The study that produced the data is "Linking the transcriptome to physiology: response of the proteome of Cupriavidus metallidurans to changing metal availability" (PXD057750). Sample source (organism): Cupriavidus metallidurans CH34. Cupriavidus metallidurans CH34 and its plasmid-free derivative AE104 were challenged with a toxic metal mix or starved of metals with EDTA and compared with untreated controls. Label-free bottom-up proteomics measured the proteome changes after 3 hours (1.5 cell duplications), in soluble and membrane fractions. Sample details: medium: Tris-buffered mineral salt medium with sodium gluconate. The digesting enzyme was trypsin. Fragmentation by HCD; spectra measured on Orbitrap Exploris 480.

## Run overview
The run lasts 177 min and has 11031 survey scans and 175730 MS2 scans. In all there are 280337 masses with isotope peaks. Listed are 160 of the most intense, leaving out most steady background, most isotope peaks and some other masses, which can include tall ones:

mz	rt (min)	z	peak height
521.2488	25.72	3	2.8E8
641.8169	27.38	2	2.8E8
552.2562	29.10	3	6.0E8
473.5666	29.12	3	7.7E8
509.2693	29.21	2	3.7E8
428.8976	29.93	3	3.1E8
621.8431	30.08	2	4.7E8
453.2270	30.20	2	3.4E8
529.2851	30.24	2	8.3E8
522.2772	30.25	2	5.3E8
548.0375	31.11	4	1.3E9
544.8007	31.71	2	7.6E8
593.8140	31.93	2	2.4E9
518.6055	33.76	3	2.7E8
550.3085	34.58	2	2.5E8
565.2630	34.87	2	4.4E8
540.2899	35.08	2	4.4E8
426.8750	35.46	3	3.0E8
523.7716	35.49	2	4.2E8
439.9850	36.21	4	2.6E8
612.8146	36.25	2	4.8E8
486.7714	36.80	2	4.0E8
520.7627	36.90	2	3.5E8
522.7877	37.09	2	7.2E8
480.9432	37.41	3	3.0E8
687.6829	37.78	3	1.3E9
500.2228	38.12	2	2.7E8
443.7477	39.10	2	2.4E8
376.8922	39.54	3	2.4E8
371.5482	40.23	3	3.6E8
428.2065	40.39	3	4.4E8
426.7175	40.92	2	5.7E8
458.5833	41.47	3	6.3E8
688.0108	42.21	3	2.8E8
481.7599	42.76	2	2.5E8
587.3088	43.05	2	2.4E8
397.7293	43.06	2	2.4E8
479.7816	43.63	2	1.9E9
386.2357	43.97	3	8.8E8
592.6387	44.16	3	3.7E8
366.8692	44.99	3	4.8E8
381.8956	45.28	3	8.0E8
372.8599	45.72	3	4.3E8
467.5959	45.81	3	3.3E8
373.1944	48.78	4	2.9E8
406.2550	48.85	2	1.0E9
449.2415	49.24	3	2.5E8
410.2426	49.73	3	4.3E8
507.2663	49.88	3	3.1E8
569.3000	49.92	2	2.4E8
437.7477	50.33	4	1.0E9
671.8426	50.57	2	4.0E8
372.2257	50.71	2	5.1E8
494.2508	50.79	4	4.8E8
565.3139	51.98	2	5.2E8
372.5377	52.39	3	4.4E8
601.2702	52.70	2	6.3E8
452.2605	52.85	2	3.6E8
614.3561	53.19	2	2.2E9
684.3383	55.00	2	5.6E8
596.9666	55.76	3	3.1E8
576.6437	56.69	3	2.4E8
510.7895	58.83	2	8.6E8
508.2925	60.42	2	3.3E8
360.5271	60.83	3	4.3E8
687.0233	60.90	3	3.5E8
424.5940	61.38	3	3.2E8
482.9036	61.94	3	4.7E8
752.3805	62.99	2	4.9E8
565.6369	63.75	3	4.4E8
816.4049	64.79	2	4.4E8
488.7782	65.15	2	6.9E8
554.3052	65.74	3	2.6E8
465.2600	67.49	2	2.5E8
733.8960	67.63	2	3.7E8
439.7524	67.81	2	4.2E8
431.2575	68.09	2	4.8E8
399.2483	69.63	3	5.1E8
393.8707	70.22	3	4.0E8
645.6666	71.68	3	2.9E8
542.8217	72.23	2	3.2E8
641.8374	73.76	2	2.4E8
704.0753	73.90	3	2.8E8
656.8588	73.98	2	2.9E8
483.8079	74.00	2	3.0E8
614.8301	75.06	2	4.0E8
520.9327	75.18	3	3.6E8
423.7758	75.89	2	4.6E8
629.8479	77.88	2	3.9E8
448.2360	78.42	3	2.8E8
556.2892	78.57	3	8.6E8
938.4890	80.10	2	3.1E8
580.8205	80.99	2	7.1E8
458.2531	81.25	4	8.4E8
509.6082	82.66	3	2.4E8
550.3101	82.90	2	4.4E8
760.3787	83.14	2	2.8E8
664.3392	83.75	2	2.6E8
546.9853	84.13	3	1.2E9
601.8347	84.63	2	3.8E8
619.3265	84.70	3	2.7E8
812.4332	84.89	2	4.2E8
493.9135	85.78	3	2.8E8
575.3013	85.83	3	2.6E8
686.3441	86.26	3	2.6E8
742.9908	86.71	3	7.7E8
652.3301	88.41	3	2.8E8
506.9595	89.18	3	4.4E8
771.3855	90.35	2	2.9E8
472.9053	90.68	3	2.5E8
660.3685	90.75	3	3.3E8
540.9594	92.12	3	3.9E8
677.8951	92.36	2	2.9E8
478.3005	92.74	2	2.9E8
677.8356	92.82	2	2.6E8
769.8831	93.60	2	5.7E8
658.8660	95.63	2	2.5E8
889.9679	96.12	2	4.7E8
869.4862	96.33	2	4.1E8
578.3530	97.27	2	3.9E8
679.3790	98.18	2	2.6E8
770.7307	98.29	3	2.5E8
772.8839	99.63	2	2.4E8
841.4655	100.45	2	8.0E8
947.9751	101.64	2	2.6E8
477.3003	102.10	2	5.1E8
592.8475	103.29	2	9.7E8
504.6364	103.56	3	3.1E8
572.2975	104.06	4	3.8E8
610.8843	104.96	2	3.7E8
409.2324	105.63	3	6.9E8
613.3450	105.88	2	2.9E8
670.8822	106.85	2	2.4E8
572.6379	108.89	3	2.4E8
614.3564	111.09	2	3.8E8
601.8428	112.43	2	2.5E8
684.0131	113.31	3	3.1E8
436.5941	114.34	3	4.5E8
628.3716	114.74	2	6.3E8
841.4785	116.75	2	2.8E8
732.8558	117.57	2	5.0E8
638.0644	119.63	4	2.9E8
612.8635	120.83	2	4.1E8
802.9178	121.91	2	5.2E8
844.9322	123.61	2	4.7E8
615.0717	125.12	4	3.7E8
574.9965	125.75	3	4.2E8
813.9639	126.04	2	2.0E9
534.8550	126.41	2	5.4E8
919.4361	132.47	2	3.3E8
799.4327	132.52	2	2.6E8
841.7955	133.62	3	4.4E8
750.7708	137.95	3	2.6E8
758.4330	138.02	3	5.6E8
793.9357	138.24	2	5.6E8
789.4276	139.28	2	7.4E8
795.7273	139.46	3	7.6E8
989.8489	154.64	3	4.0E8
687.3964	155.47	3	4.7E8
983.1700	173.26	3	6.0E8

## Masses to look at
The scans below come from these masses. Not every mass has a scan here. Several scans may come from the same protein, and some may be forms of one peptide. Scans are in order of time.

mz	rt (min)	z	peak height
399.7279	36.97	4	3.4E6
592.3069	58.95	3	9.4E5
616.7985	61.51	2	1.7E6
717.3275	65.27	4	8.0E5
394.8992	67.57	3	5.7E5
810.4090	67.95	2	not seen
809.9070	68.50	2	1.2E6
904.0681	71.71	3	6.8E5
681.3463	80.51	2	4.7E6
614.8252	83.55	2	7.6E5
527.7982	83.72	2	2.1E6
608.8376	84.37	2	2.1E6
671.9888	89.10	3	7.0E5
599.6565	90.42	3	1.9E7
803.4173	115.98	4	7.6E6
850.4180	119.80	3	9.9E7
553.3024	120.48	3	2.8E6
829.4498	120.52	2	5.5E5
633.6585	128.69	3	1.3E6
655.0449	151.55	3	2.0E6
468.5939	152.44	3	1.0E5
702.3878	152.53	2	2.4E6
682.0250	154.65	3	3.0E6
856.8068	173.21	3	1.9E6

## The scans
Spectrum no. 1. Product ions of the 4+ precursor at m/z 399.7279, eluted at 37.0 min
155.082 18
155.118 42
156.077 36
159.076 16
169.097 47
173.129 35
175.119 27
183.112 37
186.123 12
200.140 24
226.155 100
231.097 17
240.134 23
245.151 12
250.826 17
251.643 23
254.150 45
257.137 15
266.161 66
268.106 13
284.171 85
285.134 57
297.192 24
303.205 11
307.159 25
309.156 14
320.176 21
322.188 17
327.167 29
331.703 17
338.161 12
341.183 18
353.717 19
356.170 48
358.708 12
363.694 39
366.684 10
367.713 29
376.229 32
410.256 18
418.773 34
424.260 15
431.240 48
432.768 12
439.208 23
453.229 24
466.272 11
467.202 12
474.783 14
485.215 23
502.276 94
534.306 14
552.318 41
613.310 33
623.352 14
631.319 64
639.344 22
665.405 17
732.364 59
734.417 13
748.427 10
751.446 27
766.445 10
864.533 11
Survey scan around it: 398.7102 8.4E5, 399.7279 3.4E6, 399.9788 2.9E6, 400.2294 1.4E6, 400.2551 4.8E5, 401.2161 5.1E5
Peak annotations: y2 +HK = 284.171; y3 +F = 431.240; y4 +A = 502.276; y4^2 = 251.643; y5 +E = 631.319; y6 +T = 732.364; y6^2 = 366.684; b2 +KA = 200.140; b3 +P = 297.192; b8 = 751.446; b8^2 = 376.229; b9 +L = 864.533; b9^2 = 432.768; y2-H2O = 266.161; y5-H2O = 613.310; y5-H2O^2 = 307.159; b2-NH3 = 183.112; b8-NH3 = 734.417; b8-NH3^2 = 367.713; b9-NH3^2 = 424.260; b10-NH3^2 = 474.783; internal PAA = 240.134; internal PAAS = 327.167; internal AFH = 356.170; internal EAFH = 485.215; internal PKPAAS = 552.318
Call: KAPKPAASLTEAFHK
Confidence: 99%
Could also be: none close
From: Methylase of polypeptide chain release factors (hemK1, Q1LJI4)

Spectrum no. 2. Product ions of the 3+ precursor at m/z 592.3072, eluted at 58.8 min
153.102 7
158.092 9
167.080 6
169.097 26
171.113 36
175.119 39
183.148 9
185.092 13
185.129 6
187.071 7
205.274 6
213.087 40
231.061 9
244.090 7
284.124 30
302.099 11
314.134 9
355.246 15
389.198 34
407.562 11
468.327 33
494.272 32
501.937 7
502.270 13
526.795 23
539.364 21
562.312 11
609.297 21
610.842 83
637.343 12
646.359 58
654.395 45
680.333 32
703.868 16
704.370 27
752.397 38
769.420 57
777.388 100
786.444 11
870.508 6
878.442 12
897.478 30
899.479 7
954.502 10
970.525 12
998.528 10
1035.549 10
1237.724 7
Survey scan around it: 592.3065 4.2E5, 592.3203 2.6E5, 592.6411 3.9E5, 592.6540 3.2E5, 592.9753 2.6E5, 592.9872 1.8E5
Peak annotations: y1 +R = 175.119; y4 +TAF = 494.272; y5 +D = 609.297; y6 +A = 680.333; y7 +P = 777.388; y7^2 = 389.198; y8 +T = 878.442; b3 +RVV = 355.246; b4 +I = 468.327; b5 +A = 539.364; b6 +D = 654.395; b7 +D = 769.420; b8 +Q = 897.478; b9 +T = 998.528; y1-NH3 = 158.092; b7-NH3 = 752.397; a9 = 970.525; internal PA = 169.097; internal IA = 185.129; internal AD = 187.071; internal DD = 231.061; internal DQ = 244.090; internal PAD = 284.124; internal ADD = 302.099
Call: RVVIADDQTPADTAFR
Confidence: 99%
Could also be: none close
From: Methylase of polypeptide chain release factors (hemK1, Q1LJI4)

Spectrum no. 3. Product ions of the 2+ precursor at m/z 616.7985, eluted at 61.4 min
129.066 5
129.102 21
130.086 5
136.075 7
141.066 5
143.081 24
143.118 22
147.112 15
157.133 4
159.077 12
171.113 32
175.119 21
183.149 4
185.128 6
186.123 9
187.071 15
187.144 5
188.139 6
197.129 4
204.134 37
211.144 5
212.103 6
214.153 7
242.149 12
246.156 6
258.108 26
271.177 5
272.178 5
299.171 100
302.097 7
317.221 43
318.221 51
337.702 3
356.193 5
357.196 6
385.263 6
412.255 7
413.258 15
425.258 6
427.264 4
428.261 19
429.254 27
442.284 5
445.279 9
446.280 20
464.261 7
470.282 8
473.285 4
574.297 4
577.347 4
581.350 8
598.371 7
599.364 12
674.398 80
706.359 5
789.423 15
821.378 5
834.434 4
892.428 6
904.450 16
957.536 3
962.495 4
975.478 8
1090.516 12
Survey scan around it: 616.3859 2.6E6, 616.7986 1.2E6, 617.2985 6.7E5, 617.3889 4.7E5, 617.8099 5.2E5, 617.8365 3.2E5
Peak annotations: y1 +R = 175.119; y2 +A = 246.156; y4 +FA = 464.261; y5 +L = 577.347; y6 +P = 674.398; y6^2 = 337.702; y7 +D = 789.423; y8 +D = 904.450; y10 +DA = 1090.516; b2 +AA = 143.081; b3 +D = 258.108; internal DAD = 302.097
Call: AADADDPLFAAR
Confidence: 99%
Could also be: none close
From: Methylase of polypeptide chain release factors (hemK1, Q1LJI4)

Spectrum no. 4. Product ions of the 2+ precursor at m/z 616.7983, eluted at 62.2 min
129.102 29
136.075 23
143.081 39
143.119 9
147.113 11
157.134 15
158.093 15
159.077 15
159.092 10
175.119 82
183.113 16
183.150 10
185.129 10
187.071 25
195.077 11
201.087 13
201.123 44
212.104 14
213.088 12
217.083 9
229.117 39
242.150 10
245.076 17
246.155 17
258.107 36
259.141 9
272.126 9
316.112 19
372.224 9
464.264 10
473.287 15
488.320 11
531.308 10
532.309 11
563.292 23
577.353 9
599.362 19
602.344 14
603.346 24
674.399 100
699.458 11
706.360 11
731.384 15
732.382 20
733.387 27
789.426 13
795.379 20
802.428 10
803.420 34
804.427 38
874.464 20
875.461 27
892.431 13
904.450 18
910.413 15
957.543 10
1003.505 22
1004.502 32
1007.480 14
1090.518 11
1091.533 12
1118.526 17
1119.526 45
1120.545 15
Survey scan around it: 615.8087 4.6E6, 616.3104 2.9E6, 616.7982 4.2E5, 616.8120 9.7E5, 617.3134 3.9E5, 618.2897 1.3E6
Same precursor as scan 3. Shared peaks include that scan's y1, y2, y4, y5, y6, y7, y8 and y10.
Peak annotations: y1 +R = 175.119; y2 +A = 246.155; y4 +FA = 464.264; y5 +L = 577.353; y6 +P = 674.399; y7 +D = 789.426; y8 +D = 904.450; y10 +DA = 1090.518; b2 +AA = 143.081; b3 +D = 258.107; y1-NH3 = 158.093
Call: AADADDPLFAAR
Confidence: 99%
Could also be: none close
From: Methylase of polypeptide chain release factors (hemK1, Q1LJI4)

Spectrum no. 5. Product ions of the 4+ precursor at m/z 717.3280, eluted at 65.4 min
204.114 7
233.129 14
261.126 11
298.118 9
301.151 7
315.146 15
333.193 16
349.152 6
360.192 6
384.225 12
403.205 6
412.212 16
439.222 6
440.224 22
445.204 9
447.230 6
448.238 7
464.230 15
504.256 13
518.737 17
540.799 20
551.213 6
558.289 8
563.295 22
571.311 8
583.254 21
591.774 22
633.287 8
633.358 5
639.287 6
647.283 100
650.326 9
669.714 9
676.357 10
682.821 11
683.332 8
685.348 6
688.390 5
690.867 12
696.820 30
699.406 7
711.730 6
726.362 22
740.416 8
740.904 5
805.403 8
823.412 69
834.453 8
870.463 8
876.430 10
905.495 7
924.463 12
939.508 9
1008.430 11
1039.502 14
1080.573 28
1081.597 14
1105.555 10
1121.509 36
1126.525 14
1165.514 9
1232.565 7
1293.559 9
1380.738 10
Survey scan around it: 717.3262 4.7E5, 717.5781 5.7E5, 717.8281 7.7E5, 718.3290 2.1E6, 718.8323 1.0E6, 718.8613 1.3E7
Peak annotations: y4 = 464.230; y5 +V = 563.295; y6 +Y = 726.362; y7 +P = 823.412; y7^2 = 412.212; y8 +T = 924.463; y9 +D = 1039.502; y10 +S = 1126.525; b4 = 440.224; b6 +VH = 676.357; b7 +E = 805.403; b7^2 = 403.205; b8 +A = 876.430; b9^2 +C(cam) = 518.737; b10 +E = 1165.514; b10^2 = 583.254; b11 +Q = 1293.559; b11^2 = 647.283; b12^2 +V = 696.820; internal PY-CO = 233.129; internal PY = 261.126; internal YGQ = 349.152; internal PYV = 360.192
Call: RAPDVHEAC(cam)EQVYGQSDTPYVASMR
Confidence: 99%
Could also be: none close
From: Methylase of polypeptide chain release factors (hemK1, Q1LJI4)

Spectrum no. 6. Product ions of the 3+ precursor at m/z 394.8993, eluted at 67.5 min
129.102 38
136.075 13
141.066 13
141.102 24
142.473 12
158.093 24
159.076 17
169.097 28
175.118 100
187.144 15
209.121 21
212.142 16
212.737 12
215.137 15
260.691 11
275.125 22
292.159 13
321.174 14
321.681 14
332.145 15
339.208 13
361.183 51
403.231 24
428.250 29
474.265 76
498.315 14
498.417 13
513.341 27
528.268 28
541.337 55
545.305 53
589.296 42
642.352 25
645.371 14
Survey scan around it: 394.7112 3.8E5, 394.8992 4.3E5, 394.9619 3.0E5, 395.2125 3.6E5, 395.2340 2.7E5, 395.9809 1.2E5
Peak annotations: y1 +R = 175.118; y3 +GE = 361.183; y4 +L = 474.265; y5 +A = 545.305; y6 +P = 642.352; y6^2 = 321.681; b4 = 428.250; b5 +I = 541.337; y1-NH3 = 158.093; y5-NH3 = 528.268; b2-NH3 = 169.097; b3-H2O^2 = 141.102; a5 = 513.341
Call: KGIEIPALGER
Confidence: 99%
Could also be: none close
From: Methylase of polypeptide chain release factors (hemK1, Q1LJI4)

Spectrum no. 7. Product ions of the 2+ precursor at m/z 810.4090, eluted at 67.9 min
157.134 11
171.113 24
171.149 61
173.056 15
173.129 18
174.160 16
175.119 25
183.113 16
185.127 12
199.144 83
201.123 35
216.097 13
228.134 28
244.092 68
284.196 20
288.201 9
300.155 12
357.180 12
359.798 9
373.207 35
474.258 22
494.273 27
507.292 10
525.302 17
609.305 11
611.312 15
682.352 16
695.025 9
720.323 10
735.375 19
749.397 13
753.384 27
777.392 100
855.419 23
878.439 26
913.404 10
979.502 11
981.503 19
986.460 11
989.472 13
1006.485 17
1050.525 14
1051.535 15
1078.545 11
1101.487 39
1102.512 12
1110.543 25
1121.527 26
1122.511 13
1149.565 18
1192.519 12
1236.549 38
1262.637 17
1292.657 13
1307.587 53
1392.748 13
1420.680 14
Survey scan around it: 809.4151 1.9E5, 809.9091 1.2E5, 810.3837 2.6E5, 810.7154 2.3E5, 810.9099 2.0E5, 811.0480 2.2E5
Peak annotations: y1 +R = 175.119; y4 +TAF = 494.273; y5 +D = 609.305; y7 +PA = 777.392; y8 +T = 878.439; y9 +Q = 1006.485; y10 +D = 1121.527; y11 +D = 1236.549; y12 +A = 1307.587; y13 +I = 1420.680; b2 +VV = 199.144; y9-NH3 = 989.472; a2 = 171.149; internal VIA = 284.196; internal IAD = 300.155
Call: VVIADDQTPADTAFR isolated at M+1
Confidence: 99%
Could also be: none close
From: Methylase of polypeptide chain release factors (hemK1, Q1LJI4)

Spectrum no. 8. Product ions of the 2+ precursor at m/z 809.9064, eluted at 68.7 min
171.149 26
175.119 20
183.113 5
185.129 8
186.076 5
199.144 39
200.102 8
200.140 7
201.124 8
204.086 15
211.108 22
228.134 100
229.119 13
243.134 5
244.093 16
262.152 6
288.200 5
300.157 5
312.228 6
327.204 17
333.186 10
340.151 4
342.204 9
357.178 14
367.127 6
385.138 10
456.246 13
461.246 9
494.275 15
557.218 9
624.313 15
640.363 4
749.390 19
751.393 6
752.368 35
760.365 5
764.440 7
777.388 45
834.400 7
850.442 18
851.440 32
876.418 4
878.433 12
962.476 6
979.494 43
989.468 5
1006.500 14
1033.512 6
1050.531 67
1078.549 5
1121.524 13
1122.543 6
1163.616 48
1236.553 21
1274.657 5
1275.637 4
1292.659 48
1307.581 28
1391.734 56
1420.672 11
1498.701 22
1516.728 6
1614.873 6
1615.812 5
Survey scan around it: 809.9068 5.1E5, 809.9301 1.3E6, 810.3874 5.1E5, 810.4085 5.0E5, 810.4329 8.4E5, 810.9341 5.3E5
Compared with scan 2, the neutral mass is about 156.10 Da lighter. Shared peaks include that scan's y1, y4, y7 and y8. Moved by the same mass: scan 2's b3 to 199.144 (b2 here), b4 to 312.228 (b3 here).
Peak annotations: y1 +R = 175.119; y4 +TAF = 494.275; y7 +PAD = 777.388; y8 +T = 878.433; y9 +Q = 1006.500; y10 +D = 1121.524; y11 +D = 1236.553; y12 +A = 1307.581; y13 +I = 1420.672; y14^2 +V = 760.365; b2 +VV = 199.144; b3 +I = 312.228; y9-NH3 = 989.468; a2 = 171.149; internal IAD = 300.157
Call: VVIADDQTPADTAFR
Confidence: 99%
Could also be: none close
From: Methylase of polypeptide chain release factors (hemK1, Q1LJI4)
Probably mixed in: VQVELAQVQYQASR [z=2] - b2 = 228.134; y2 = 262.152; b3 = 327.204; y3 = 333.186; b4 = 456.246; y4 = 461.246; y5 = 624.313; b6 = 640.363; y6 = 752.368; y7 = 851.440; y8 = 979.494; y9 = 1050.531; y10 = 1163.616; y11 = 1292.659; y12 = 1391.734

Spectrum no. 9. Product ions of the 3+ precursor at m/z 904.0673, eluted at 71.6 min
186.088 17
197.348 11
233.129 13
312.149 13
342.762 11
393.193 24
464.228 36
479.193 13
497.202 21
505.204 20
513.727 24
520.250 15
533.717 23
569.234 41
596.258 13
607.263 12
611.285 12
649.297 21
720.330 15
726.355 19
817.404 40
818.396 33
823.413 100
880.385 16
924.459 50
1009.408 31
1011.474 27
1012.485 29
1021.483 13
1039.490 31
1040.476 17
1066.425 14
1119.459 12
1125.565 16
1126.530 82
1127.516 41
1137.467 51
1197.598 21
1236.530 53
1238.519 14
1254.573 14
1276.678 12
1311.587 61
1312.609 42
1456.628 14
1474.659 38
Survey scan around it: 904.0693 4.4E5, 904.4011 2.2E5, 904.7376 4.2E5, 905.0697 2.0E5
Relative to scan 5, the neutral mass is about 156.10 Da lighter. The peaks in common include that scan's y4, y6, y7, y8, y9 and y10. Shifted by that mass, divided by the ion's charge: that scan's b6 to 520.250 (b5 here), b7 to 649.297 (b6 here), b8 to 720.330 (b7 here), b10 to 1009.408 (b9 here), b10^2 to 505.204 (b9^2 here).
Peak annotations: y3 +SMR = 393.193; y4 +A = 464.228; y6 +YV = 726.355; y7 +P = 823.413; y8 +T = 924.459; y9 +D = 1039.490; y10 +S = 1126.530; y11 +Q = 1254.573; y12 +G = 1311.587; y13 +Y = 1474.659; y23^3 = 880.385; b5 = 520.250; b6 +E = 649.297; b7 +A = 720.330; b9 +C(cam)E = 1009.408; b9^2 = 505.204; b10 +Q = 1137.467; b10^2 = 569.234; b11 +V = 1236.530; b13 +YG = 1456.628; y9-H2O = 1021.483; b10-H2O = 1119.459; internal GQ = 186.088
Call: APDVHEAC(cam)EQVYGQSDTPYVASMR
Confidence: 99%
Could also be: none close
From: Methylase of polypeptide chain release factors (hemK1, Q1LJI4)

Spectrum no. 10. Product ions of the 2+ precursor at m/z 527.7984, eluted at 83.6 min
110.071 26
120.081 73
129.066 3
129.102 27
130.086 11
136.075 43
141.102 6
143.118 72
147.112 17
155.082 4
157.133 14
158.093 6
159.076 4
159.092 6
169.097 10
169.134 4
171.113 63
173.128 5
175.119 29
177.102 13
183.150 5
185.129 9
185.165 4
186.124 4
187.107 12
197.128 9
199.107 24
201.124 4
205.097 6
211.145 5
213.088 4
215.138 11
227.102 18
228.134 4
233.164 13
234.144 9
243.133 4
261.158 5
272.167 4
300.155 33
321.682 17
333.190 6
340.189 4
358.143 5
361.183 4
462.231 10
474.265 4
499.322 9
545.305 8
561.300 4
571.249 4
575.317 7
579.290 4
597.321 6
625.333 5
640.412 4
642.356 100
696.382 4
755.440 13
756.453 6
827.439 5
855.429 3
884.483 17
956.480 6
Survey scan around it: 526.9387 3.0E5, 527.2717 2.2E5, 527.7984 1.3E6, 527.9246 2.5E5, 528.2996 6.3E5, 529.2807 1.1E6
Compared with scan 6, the neutral mass is about 128.09 Da lighter. Recurring here: that scan's y1, y3, y4, y5, y6 and y6^2. Moved by the same mass: that scan's b4 to 300.155 (b3 here).
Peak annotations: y1 +R = 175.119; y3 +GE = 361.183; y4 +L = 474.265; y5 +A = 545.305; y6 +P = 642.356; y6^2 = 321.682; y7 +I = 755.440; y8 +E = 884.483; b2 +GI = 171.113; b3 +E = 300.155; y1-NH3 = 158.093; y6-NH3 = 625.333; a2 = 143.118; internal PA-CO = 141.102; internal AL-CO = 157.133; internal PA = 169.097; internal IP-CO = 183.150; internal AL = 185.129; internal IP = 211.145; internal IE-CO = 215.138; internal IE = 243.133; internal EIP = 340.189
Call: GIEIPALGER
Confidence: 99%
Could also be: none close
From: Methylase of polypeptide chain release factors (hemK1, Q1LJI4)

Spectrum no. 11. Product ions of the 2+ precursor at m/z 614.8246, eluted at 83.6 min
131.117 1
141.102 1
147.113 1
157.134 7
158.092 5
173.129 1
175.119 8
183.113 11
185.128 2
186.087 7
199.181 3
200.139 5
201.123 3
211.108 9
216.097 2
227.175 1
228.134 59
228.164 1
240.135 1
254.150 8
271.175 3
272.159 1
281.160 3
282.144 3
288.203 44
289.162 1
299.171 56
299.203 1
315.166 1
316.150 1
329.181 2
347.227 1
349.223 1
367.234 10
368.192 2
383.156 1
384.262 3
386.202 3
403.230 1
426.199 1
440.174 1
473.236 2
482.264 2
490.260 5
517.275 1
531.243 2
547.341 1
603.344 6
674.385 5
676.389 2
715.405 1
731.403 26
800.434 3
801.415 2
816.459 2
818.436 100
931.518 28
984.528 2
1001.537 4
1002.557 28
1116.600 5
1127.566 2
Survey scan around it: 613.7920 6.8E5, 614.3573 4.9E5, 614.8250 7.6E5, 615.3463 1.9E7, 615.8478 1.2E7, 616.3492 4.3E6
Peak annotations: no assignments
Call: no reliable match

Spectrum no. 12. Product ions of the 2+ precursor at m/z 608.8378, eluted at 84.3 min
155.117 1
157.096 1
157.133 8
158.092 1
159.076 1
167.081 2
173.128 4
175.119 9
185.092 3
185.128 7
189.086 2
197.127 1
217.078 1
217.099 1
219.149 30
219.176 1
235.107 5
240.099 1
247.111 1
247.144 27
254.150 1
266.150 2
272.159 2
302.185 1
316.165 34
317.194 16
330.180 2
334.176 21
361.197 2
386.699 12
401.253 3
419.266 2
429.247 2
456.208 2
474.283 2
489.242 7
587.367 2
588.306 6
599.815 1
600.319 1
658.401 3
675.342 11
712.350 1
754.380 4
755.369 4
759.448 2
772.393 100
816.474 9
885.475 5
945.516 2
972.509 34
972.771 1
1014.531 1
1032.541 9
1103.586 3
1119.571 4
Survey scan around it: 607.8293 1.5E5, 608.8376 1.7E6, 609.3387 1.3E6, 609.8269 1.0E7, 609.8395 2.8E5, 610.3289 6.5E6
Peak annotations: y1 +R = 175.119; y2 +W = 361.197; y3 +L = 474.283; y4 +L = 587.367; y5 +A = 658.401; y6 +T = 759.448; y7 +G = 816.474; y8 +E = 945.516; y9 +S = 1032.541; y10 +A = 1103.586; b2 +LA = 185.128; b3 +S = 272.159; y1-NH3 = 158.092; y9-H2O = 1014.531; b3-H2O = 254.150; a2 = 157.133; prec-NH3^2 = 600.319
Call: LASEGTALLWR
Confidence: 90%
Could also be: none close
From: Methylase of polypeptide chain release factors (hemK1, Q1LJI4)
Probably mixed in: VFSLPSVGDAAR [z=2] - b2 = 247.144; y3 = 317.194; b3 = 334.176; y5 = 489.242; y6 = 588.306; y7 = 675.342; y8 = 772.393; y9 = 885.475; y10 = 972.509; y11 = 1119.571

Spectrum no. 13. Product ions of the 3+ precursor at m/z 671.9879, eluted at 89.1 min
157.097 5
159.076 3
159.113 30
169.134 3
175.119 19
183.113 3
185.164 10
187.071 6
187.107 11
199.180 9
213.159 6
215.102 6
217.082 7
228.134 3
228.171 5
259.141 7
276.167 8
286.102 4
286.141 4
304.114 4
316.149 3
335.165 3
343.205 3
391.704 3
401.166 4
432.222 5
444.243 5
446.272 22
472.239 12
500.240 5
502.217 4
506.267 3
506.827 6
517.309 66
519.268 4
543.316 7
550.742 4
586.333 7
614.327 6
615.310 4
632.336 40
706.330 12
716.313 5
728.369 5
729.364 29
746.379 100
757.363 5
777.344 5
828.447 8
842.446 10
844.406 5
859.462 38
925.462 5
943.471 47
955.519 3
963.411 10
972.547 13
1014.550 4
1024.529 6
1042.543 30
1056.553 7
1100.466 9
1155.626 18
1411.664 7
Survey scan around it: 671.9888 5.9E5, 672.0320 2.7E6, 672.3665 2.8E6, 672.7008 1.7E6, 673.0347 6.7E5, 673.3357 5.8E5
Peak annotations: y1 +R = 175.119; y4 +GAE = 432.222; y7 +TED = 777.344; y8 +W = 963.411; y9 +H = 1100.466; y9^2 = 550.742; y12 +PTI = 1411.664; y12^2 = 706.330; b2 +SV = 187.107; a2 = 159.113
Call: SVTDSLPTIHWTEDGAER
Confidence: 90%
Could also be: none close
From: Methylase of polypeptide chain release factors (hemK1, Q1LJI4)

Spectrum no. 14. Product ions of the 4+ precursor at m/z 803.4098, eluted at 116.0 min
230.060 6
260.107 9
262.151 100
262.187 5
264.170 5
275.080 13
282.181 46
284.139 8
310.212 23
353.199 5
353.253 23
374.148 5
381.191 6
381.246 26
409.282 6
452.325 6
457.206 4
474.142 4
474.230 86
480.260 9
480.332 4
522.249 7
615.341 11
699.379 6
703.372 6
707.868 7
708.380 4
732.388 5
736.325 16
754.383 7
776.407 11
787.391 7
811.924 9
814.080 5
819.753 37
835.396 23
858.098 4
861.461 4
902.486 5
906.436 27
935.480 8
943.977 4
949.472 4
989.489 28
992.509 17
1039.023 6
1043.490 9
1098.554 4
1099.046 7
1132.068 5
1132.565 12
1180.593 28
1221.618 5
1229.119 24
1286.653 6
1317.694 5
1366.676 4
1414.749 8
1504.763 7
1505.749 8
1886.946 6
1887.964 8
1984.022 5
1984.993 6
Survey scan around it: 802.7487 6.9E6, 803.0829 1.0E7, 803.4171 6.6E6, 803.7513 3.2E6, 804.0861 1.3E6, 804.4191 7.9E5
Peak annotations: y2 +SR = 262.151; y4 +PD = 474.230; y6 +FD = 736.325; y7 +V = 835.396; y8 +A = 906.436; y9 +H = 1043.490; y9^2 = 522.249; y18^2 = 989.489; y19^2 +V = 1039.023; y20^2 +W = 1132.068; y21^2 +P = 1180.593; y21^3 = 787.391; y22^2 +P = 1229.119; y22^3 = 819.753; b3 +APL = 282.181; b4 +V = 381.246; b7 +VC(cam)N = 754.383; y4-NH3 = 457.206; b3-H2O = 264.170; a4 = 353.253; internal VC(cam) = 260.107; internal C(cam)N = 275.080; internal PW = 284.139; internal PLV = 310.212; internal VC(cam)N = 374.148; internal PPW = 381.191; internal PLVV = 409.282; internal PPWV = 480.260; y20^2 13C = 1132.565
Call: APLVVC(cam)NPPWVPARPSSPIEHAVFDPDSR
Confidence: 90%
Could also be: none close
From: Methylase of polypeptide chain release factors (hemK1, Q1LJI4)

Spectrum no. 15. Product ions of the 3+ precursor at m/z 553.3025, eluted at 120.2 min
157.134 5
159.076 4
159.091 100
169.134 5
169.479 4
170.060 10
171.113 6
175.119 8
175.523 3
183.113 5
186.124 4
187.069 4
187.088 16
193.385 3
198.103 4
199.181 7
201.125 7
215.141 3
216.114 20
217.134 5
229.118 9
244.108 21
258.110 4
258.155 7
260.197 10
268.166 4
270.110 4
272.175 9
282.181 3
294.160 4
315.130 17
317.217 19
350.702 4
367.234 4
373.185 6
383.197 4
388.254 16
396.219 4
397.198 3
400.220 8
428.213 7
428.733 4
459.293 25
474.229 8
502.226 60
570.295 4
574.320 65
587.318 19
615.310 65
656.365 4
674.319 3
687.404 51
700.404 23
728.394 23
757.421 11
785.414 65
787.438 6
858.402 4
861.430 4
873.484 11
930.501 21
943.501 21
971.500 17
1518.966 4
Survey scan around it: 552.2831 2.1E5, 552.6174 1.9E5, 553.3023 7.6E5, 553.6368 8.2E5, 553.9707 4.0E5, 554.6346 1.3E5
Peak annotations: y2 +LK = 260.197; y3 +G = 317.217; y4 +A = 388.254; y5 +A = 459.293; y6 +D = 574.320; y7 +I = 687.404; y8 +W = 873.484; y9 +G = 930.501; b2 +TR = 258.155; b3 +D = 373.185; b4 +E = 502.226; b5 +L = 615.310; b6 +L = 728.394; b7 +G = 785.414; b8 +W = 971.500; y8-NH3^2 = 428.733; a4 = 474.229; a5 = 587.318; a6 = 700.404; a7 = 757.421; a8 = 943.501; internal LG = 171.113; internal ID-CO = 201.125; internal GW-CO = 216.114; internal ID = 229.118; internal GW = 244.108; internal DAA = 258.110; internal DAAG = 315.130; W immonium = 159.091
Call: TRDELLGWIDAAGLK
Confidence: 99%
Could also be: none close
From: Methylase of polypeptide chain release factors (hemK1, Q1LJI4)

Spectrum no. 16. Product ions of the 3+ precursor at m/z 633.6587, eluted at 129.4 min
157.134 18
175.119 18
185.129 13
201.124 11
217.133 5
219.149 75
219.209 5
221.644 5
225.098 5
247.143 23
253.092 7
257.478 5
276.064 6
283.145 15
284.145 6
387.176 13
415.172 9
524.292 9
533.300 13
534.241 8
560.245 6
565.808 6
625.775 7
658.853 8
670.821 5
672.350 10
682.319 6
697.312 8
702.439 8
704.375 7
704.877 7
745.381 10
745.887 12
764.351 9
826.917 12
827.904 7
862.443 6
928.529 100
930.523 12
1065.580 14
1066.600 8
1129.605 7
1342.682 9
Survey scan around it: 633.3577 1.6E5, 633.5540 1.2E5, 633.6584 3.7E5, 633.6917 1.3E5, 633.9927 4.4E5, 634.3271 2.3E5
Peak annotations: no assignments
Call: unassigned

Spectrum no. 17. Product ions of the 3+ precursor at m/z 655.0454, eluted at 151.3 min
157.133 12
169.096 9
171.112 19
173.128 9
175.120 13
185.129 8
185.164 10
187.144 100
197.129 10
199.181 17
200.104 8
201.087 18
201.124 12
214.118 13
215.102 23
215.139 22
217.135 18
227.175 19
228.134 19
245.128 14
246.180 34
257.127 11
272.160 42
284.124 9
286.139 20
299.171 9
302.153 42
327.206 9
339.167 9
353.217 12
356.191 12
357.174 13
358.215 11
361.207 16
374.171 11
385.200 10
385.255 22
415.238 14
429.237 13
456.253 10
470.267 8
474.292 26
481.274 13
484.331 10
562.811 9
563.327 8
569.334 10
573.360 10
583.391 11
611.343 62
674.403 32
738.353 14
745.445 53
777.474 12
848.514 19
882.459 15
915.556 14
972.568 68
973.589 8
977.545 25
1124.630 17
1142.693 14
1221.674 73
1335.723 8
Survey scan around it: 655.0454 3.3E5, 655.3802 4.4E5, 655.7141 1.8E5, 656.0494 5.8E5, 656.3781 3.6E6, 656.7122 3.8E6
Peak annotations: y1 +R = 175.120; y3 +PL = 385.255; y4 +V = 484.331; y5 +V = 583.391; y7 +GH = 777.474; y8 +A = 848.514; y9 +E = 977.545; y10 +F = 1124.630; y10^2 = 562.811; y11 +P = 1221.674; y11^2 = 611.343; b2 +TL = 215.139; b3 +G = 272.160; b2-H2O = 197.129; a2 = 187.144; internal LGM = 302.153; internal MLL = 358.215; internal PFE = 374.171; internal LGML = 415.238
Call: TLGMLLLPFEAGHVVPLR
Confidence: 99%
Could also be: none close
From: Methylase of polypeptide chain release factors (hemK1, Q1LJI4)

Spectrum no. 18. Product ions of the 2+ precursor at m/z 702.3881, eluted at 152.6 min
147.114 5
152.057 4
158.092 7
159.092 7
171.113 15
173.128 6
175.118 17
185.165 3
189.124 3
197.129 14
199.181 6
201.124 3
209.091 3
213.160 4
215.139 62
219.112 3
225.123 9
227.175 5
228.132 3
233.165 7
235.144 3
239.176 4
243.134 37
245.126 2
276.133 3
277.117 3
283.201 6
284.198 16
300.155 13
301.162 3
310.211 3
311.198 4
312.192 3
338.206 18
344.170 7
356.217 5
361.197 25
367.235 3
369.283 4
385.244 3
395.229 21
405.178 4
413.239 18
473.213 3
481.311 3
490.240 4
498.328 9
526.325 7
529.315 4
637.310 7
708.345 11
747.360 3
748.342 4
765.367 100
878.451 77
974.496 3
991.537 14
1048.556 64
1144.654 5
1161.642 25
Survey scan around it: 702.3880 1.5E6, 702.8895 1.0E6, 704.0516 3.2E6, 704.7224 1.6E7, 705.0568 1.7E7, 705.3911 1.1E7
Peak annotations: y1 +R = 175.118; y2 +W = 361.197; y3 +E = 490.240; y4 +F = 637.310; y5 +A = 708.345; y6 +G = 765.367; y7 +I = 878.451; y8 +L = 991.537; y9 +G = 1048.556; y10 +L = 1161.642; b2 +EL = 243.134; b3 +L = 356.217; b4 +G = 413.239; b5 +L = 526.325; y1-NH3 = 158.092; y2-NH3 = 344.170; y3-NH3 = 473.213; y6-H2O = 747.360; y6-NH3 = 748.342; b2-H2O = 225.123; b3-H2O = 338.206; b4-H2O = 395.229; a2 = 215.139; a4 = 385.244; a5 = 498.328; internal LG = 171.113; internal LL-CO = 199.181; internal AF = 219.112; internal LL = 227.175; internal GAF = 276.133; internal FE = 277.117; internal LLG = 284.198; internal GAFE = 405.178; W immonium = 159.092
Call: ELLGLIGAFEWR
Confidence: 99%
Could also be: none close
From: Methylase of polypeptide chain release factors (hemK1, Q1LJI4)

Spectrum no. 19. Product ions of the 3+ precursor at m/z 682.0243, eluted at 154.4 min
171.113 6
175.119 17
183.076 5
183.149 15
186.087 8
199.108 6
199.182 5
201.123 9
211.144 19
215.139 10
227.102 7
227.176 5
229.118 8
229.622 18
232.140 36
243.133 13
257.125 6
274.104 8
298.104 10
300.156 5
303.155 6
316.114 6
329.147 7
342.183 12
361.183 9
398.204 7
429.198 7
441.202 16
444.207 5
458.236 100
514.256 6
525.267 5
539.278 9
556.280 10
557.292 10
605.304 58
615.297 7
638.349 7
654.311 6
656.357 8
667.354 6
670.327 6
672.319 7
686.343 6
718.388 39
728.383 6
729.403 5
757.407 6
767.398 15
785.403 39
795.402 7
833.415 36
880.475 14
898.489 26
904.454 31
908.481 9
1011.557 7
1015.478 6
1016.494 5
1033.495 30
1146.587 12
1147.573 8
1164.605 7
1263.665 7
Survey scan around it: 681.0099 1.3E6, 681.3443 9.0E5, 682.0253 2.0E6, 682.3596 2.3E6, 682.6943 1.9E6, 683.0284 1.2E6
Peak annotations: y1 +R = 175.119; y2 +G = 232.140; y3 +E = 361.183; y4 +P = 458.236; y4^2 = 229.622; y5 +F = 605.304; y5^2 = 303.155; y6 +L = 718.388; y7 +D = 833.415; y8 +A = 904.454; y9 +E = 1033.495; y10 +I = 1146.587; b2 +LG = 171.113; b6 = 557.292; b7 +V = 656.357; b8 +E = 785.403; b9 +I = 898.489; y9-H2O = 1015.478; y12-NH3^2 = 686.343; b6-H2O = 539.278; b7-H2O = 638.349; b8-H2O = 767.398; b9-H2O = 880.475; a8 = 757.407; internal PE-CO = 199.108; internal II-CO = 199.182; internal VE-CO = 201.123; internal LT = 215.139; internal PE = 227.102; internal II = 227.176; internal VE = 229.118; internal EI = 243.133; internal TGD = 274.104; internal EAD-H2O = 298.104; internal ADL = 300.156; internal EAD = 316.114; internal IEAD = 429.198
Call: LGLTGDVEIIEADLFPEGR
Confidence: 99%
Could also be: none close
From: Methylase of polypeptide chain release factors (hemK1, Q1LJI4)

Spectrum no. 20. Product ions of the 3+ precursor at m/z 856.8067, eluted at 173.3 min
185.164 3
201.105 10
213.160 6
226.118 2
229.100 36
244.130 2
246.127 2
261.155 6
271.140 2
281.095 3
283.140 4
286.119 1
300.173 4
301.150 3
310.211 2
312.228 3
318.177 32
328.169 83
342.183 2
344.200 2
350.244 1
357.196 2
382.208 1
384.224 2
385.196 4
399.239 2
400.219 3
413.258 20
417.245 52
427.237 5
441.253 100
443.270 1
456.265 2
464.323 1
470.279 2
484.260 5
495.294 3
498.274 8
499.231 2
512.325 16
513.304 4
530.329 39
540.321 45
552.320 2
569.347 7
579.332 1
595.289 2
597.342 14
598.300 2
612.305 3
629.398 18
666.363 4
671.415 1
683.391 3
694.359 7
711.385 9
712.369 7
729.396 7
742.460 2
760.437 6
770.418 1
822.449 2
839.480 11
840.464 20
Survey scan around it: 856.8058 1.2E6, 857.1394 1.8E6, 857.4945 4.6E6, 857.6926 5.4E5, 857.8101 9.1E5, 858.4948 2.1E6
Peak annotations: y6 = 671.415; y7 +A = 742.460; y4-NH3 = 470.279
Call: EPLPSGTLAFDIGTGTGVLAALLAQR
Confidence: 60%
Could also be: another sequence or form (40%)
From: Methylase of polypeptide chain release factors (hemK1, Q1LJI4), if the peptide is right

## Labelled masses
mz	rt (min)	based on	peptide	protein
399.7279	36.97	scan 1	KAPKPAASLTEAFHK	hemK1
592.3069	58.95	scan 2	RVVIADDQTPADTAFR	hemK1
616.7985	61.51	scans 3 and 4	AADADDPLFAAR	hemK1
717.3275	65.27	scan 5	RAPDVHEAC(cam)EQVYGQSDTPYVASMR	hemK1
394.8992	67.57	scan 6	KGIEIPALGER	hemK1
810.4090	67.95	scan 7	VVIADDQTPADTAFR isolated at M+1	hemK1
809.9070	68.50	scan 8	VVIADDQTPADTAFR	hemK1
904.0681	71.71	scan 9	APDVHEAC(cam)EQVYGQSDTPYVASMR	hemK1
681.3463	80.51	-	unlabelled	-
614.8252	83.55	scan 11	unlabelled	-
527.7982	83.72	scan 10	GIEIPALGER	hemK1
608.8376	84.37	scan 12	LASEGTALLWR	hemK1
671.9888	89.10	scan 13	SVTDSLPTIHWTEDGAER	hemK1
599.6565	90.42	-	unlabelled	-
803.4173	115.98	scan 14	APLVVC(cam)NPPWVPARPSSPIEHAVFDPDSR	hemK1
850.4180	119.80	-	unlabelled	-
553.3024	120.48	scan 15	TRDELLGWIDAAGLK	hemK1
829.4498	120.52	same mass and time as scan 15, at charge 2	TRDELLGWIDAAGLK	hemK1
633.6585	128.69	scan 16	unlabelled	-
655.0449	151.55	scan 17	TLGMLLLPFEAGHVVPLR	hemK1
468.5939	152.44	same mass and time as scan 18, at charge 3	ELLGLIGAFEWR	hemK1
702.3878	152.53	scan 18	ELLGLIGAFEWR	hemK1
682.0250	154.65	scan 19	LGLTGDVEIIEADLFPEGR	hemK1
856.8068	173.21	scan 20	EPLPSGTLAFDIGTGTGVLAALLAQR (uncertain)	hemK1, if the peptide is right

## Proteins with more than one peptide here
- Scans 1, 2, 3, 4, 5, 6, 7, 8, 9, 10, 12, 13, 14, 15, 17, 18 and 19: 15 peptides of Methylase of polypeptide chain release factors (hemK1, Q1LJI4). These scans cover residues 2-19, 34-60, 83-97, 108-162, 164-174, 246-293, 327-341 and 355-366 of its 379 residues. Scan 20 may belong here too.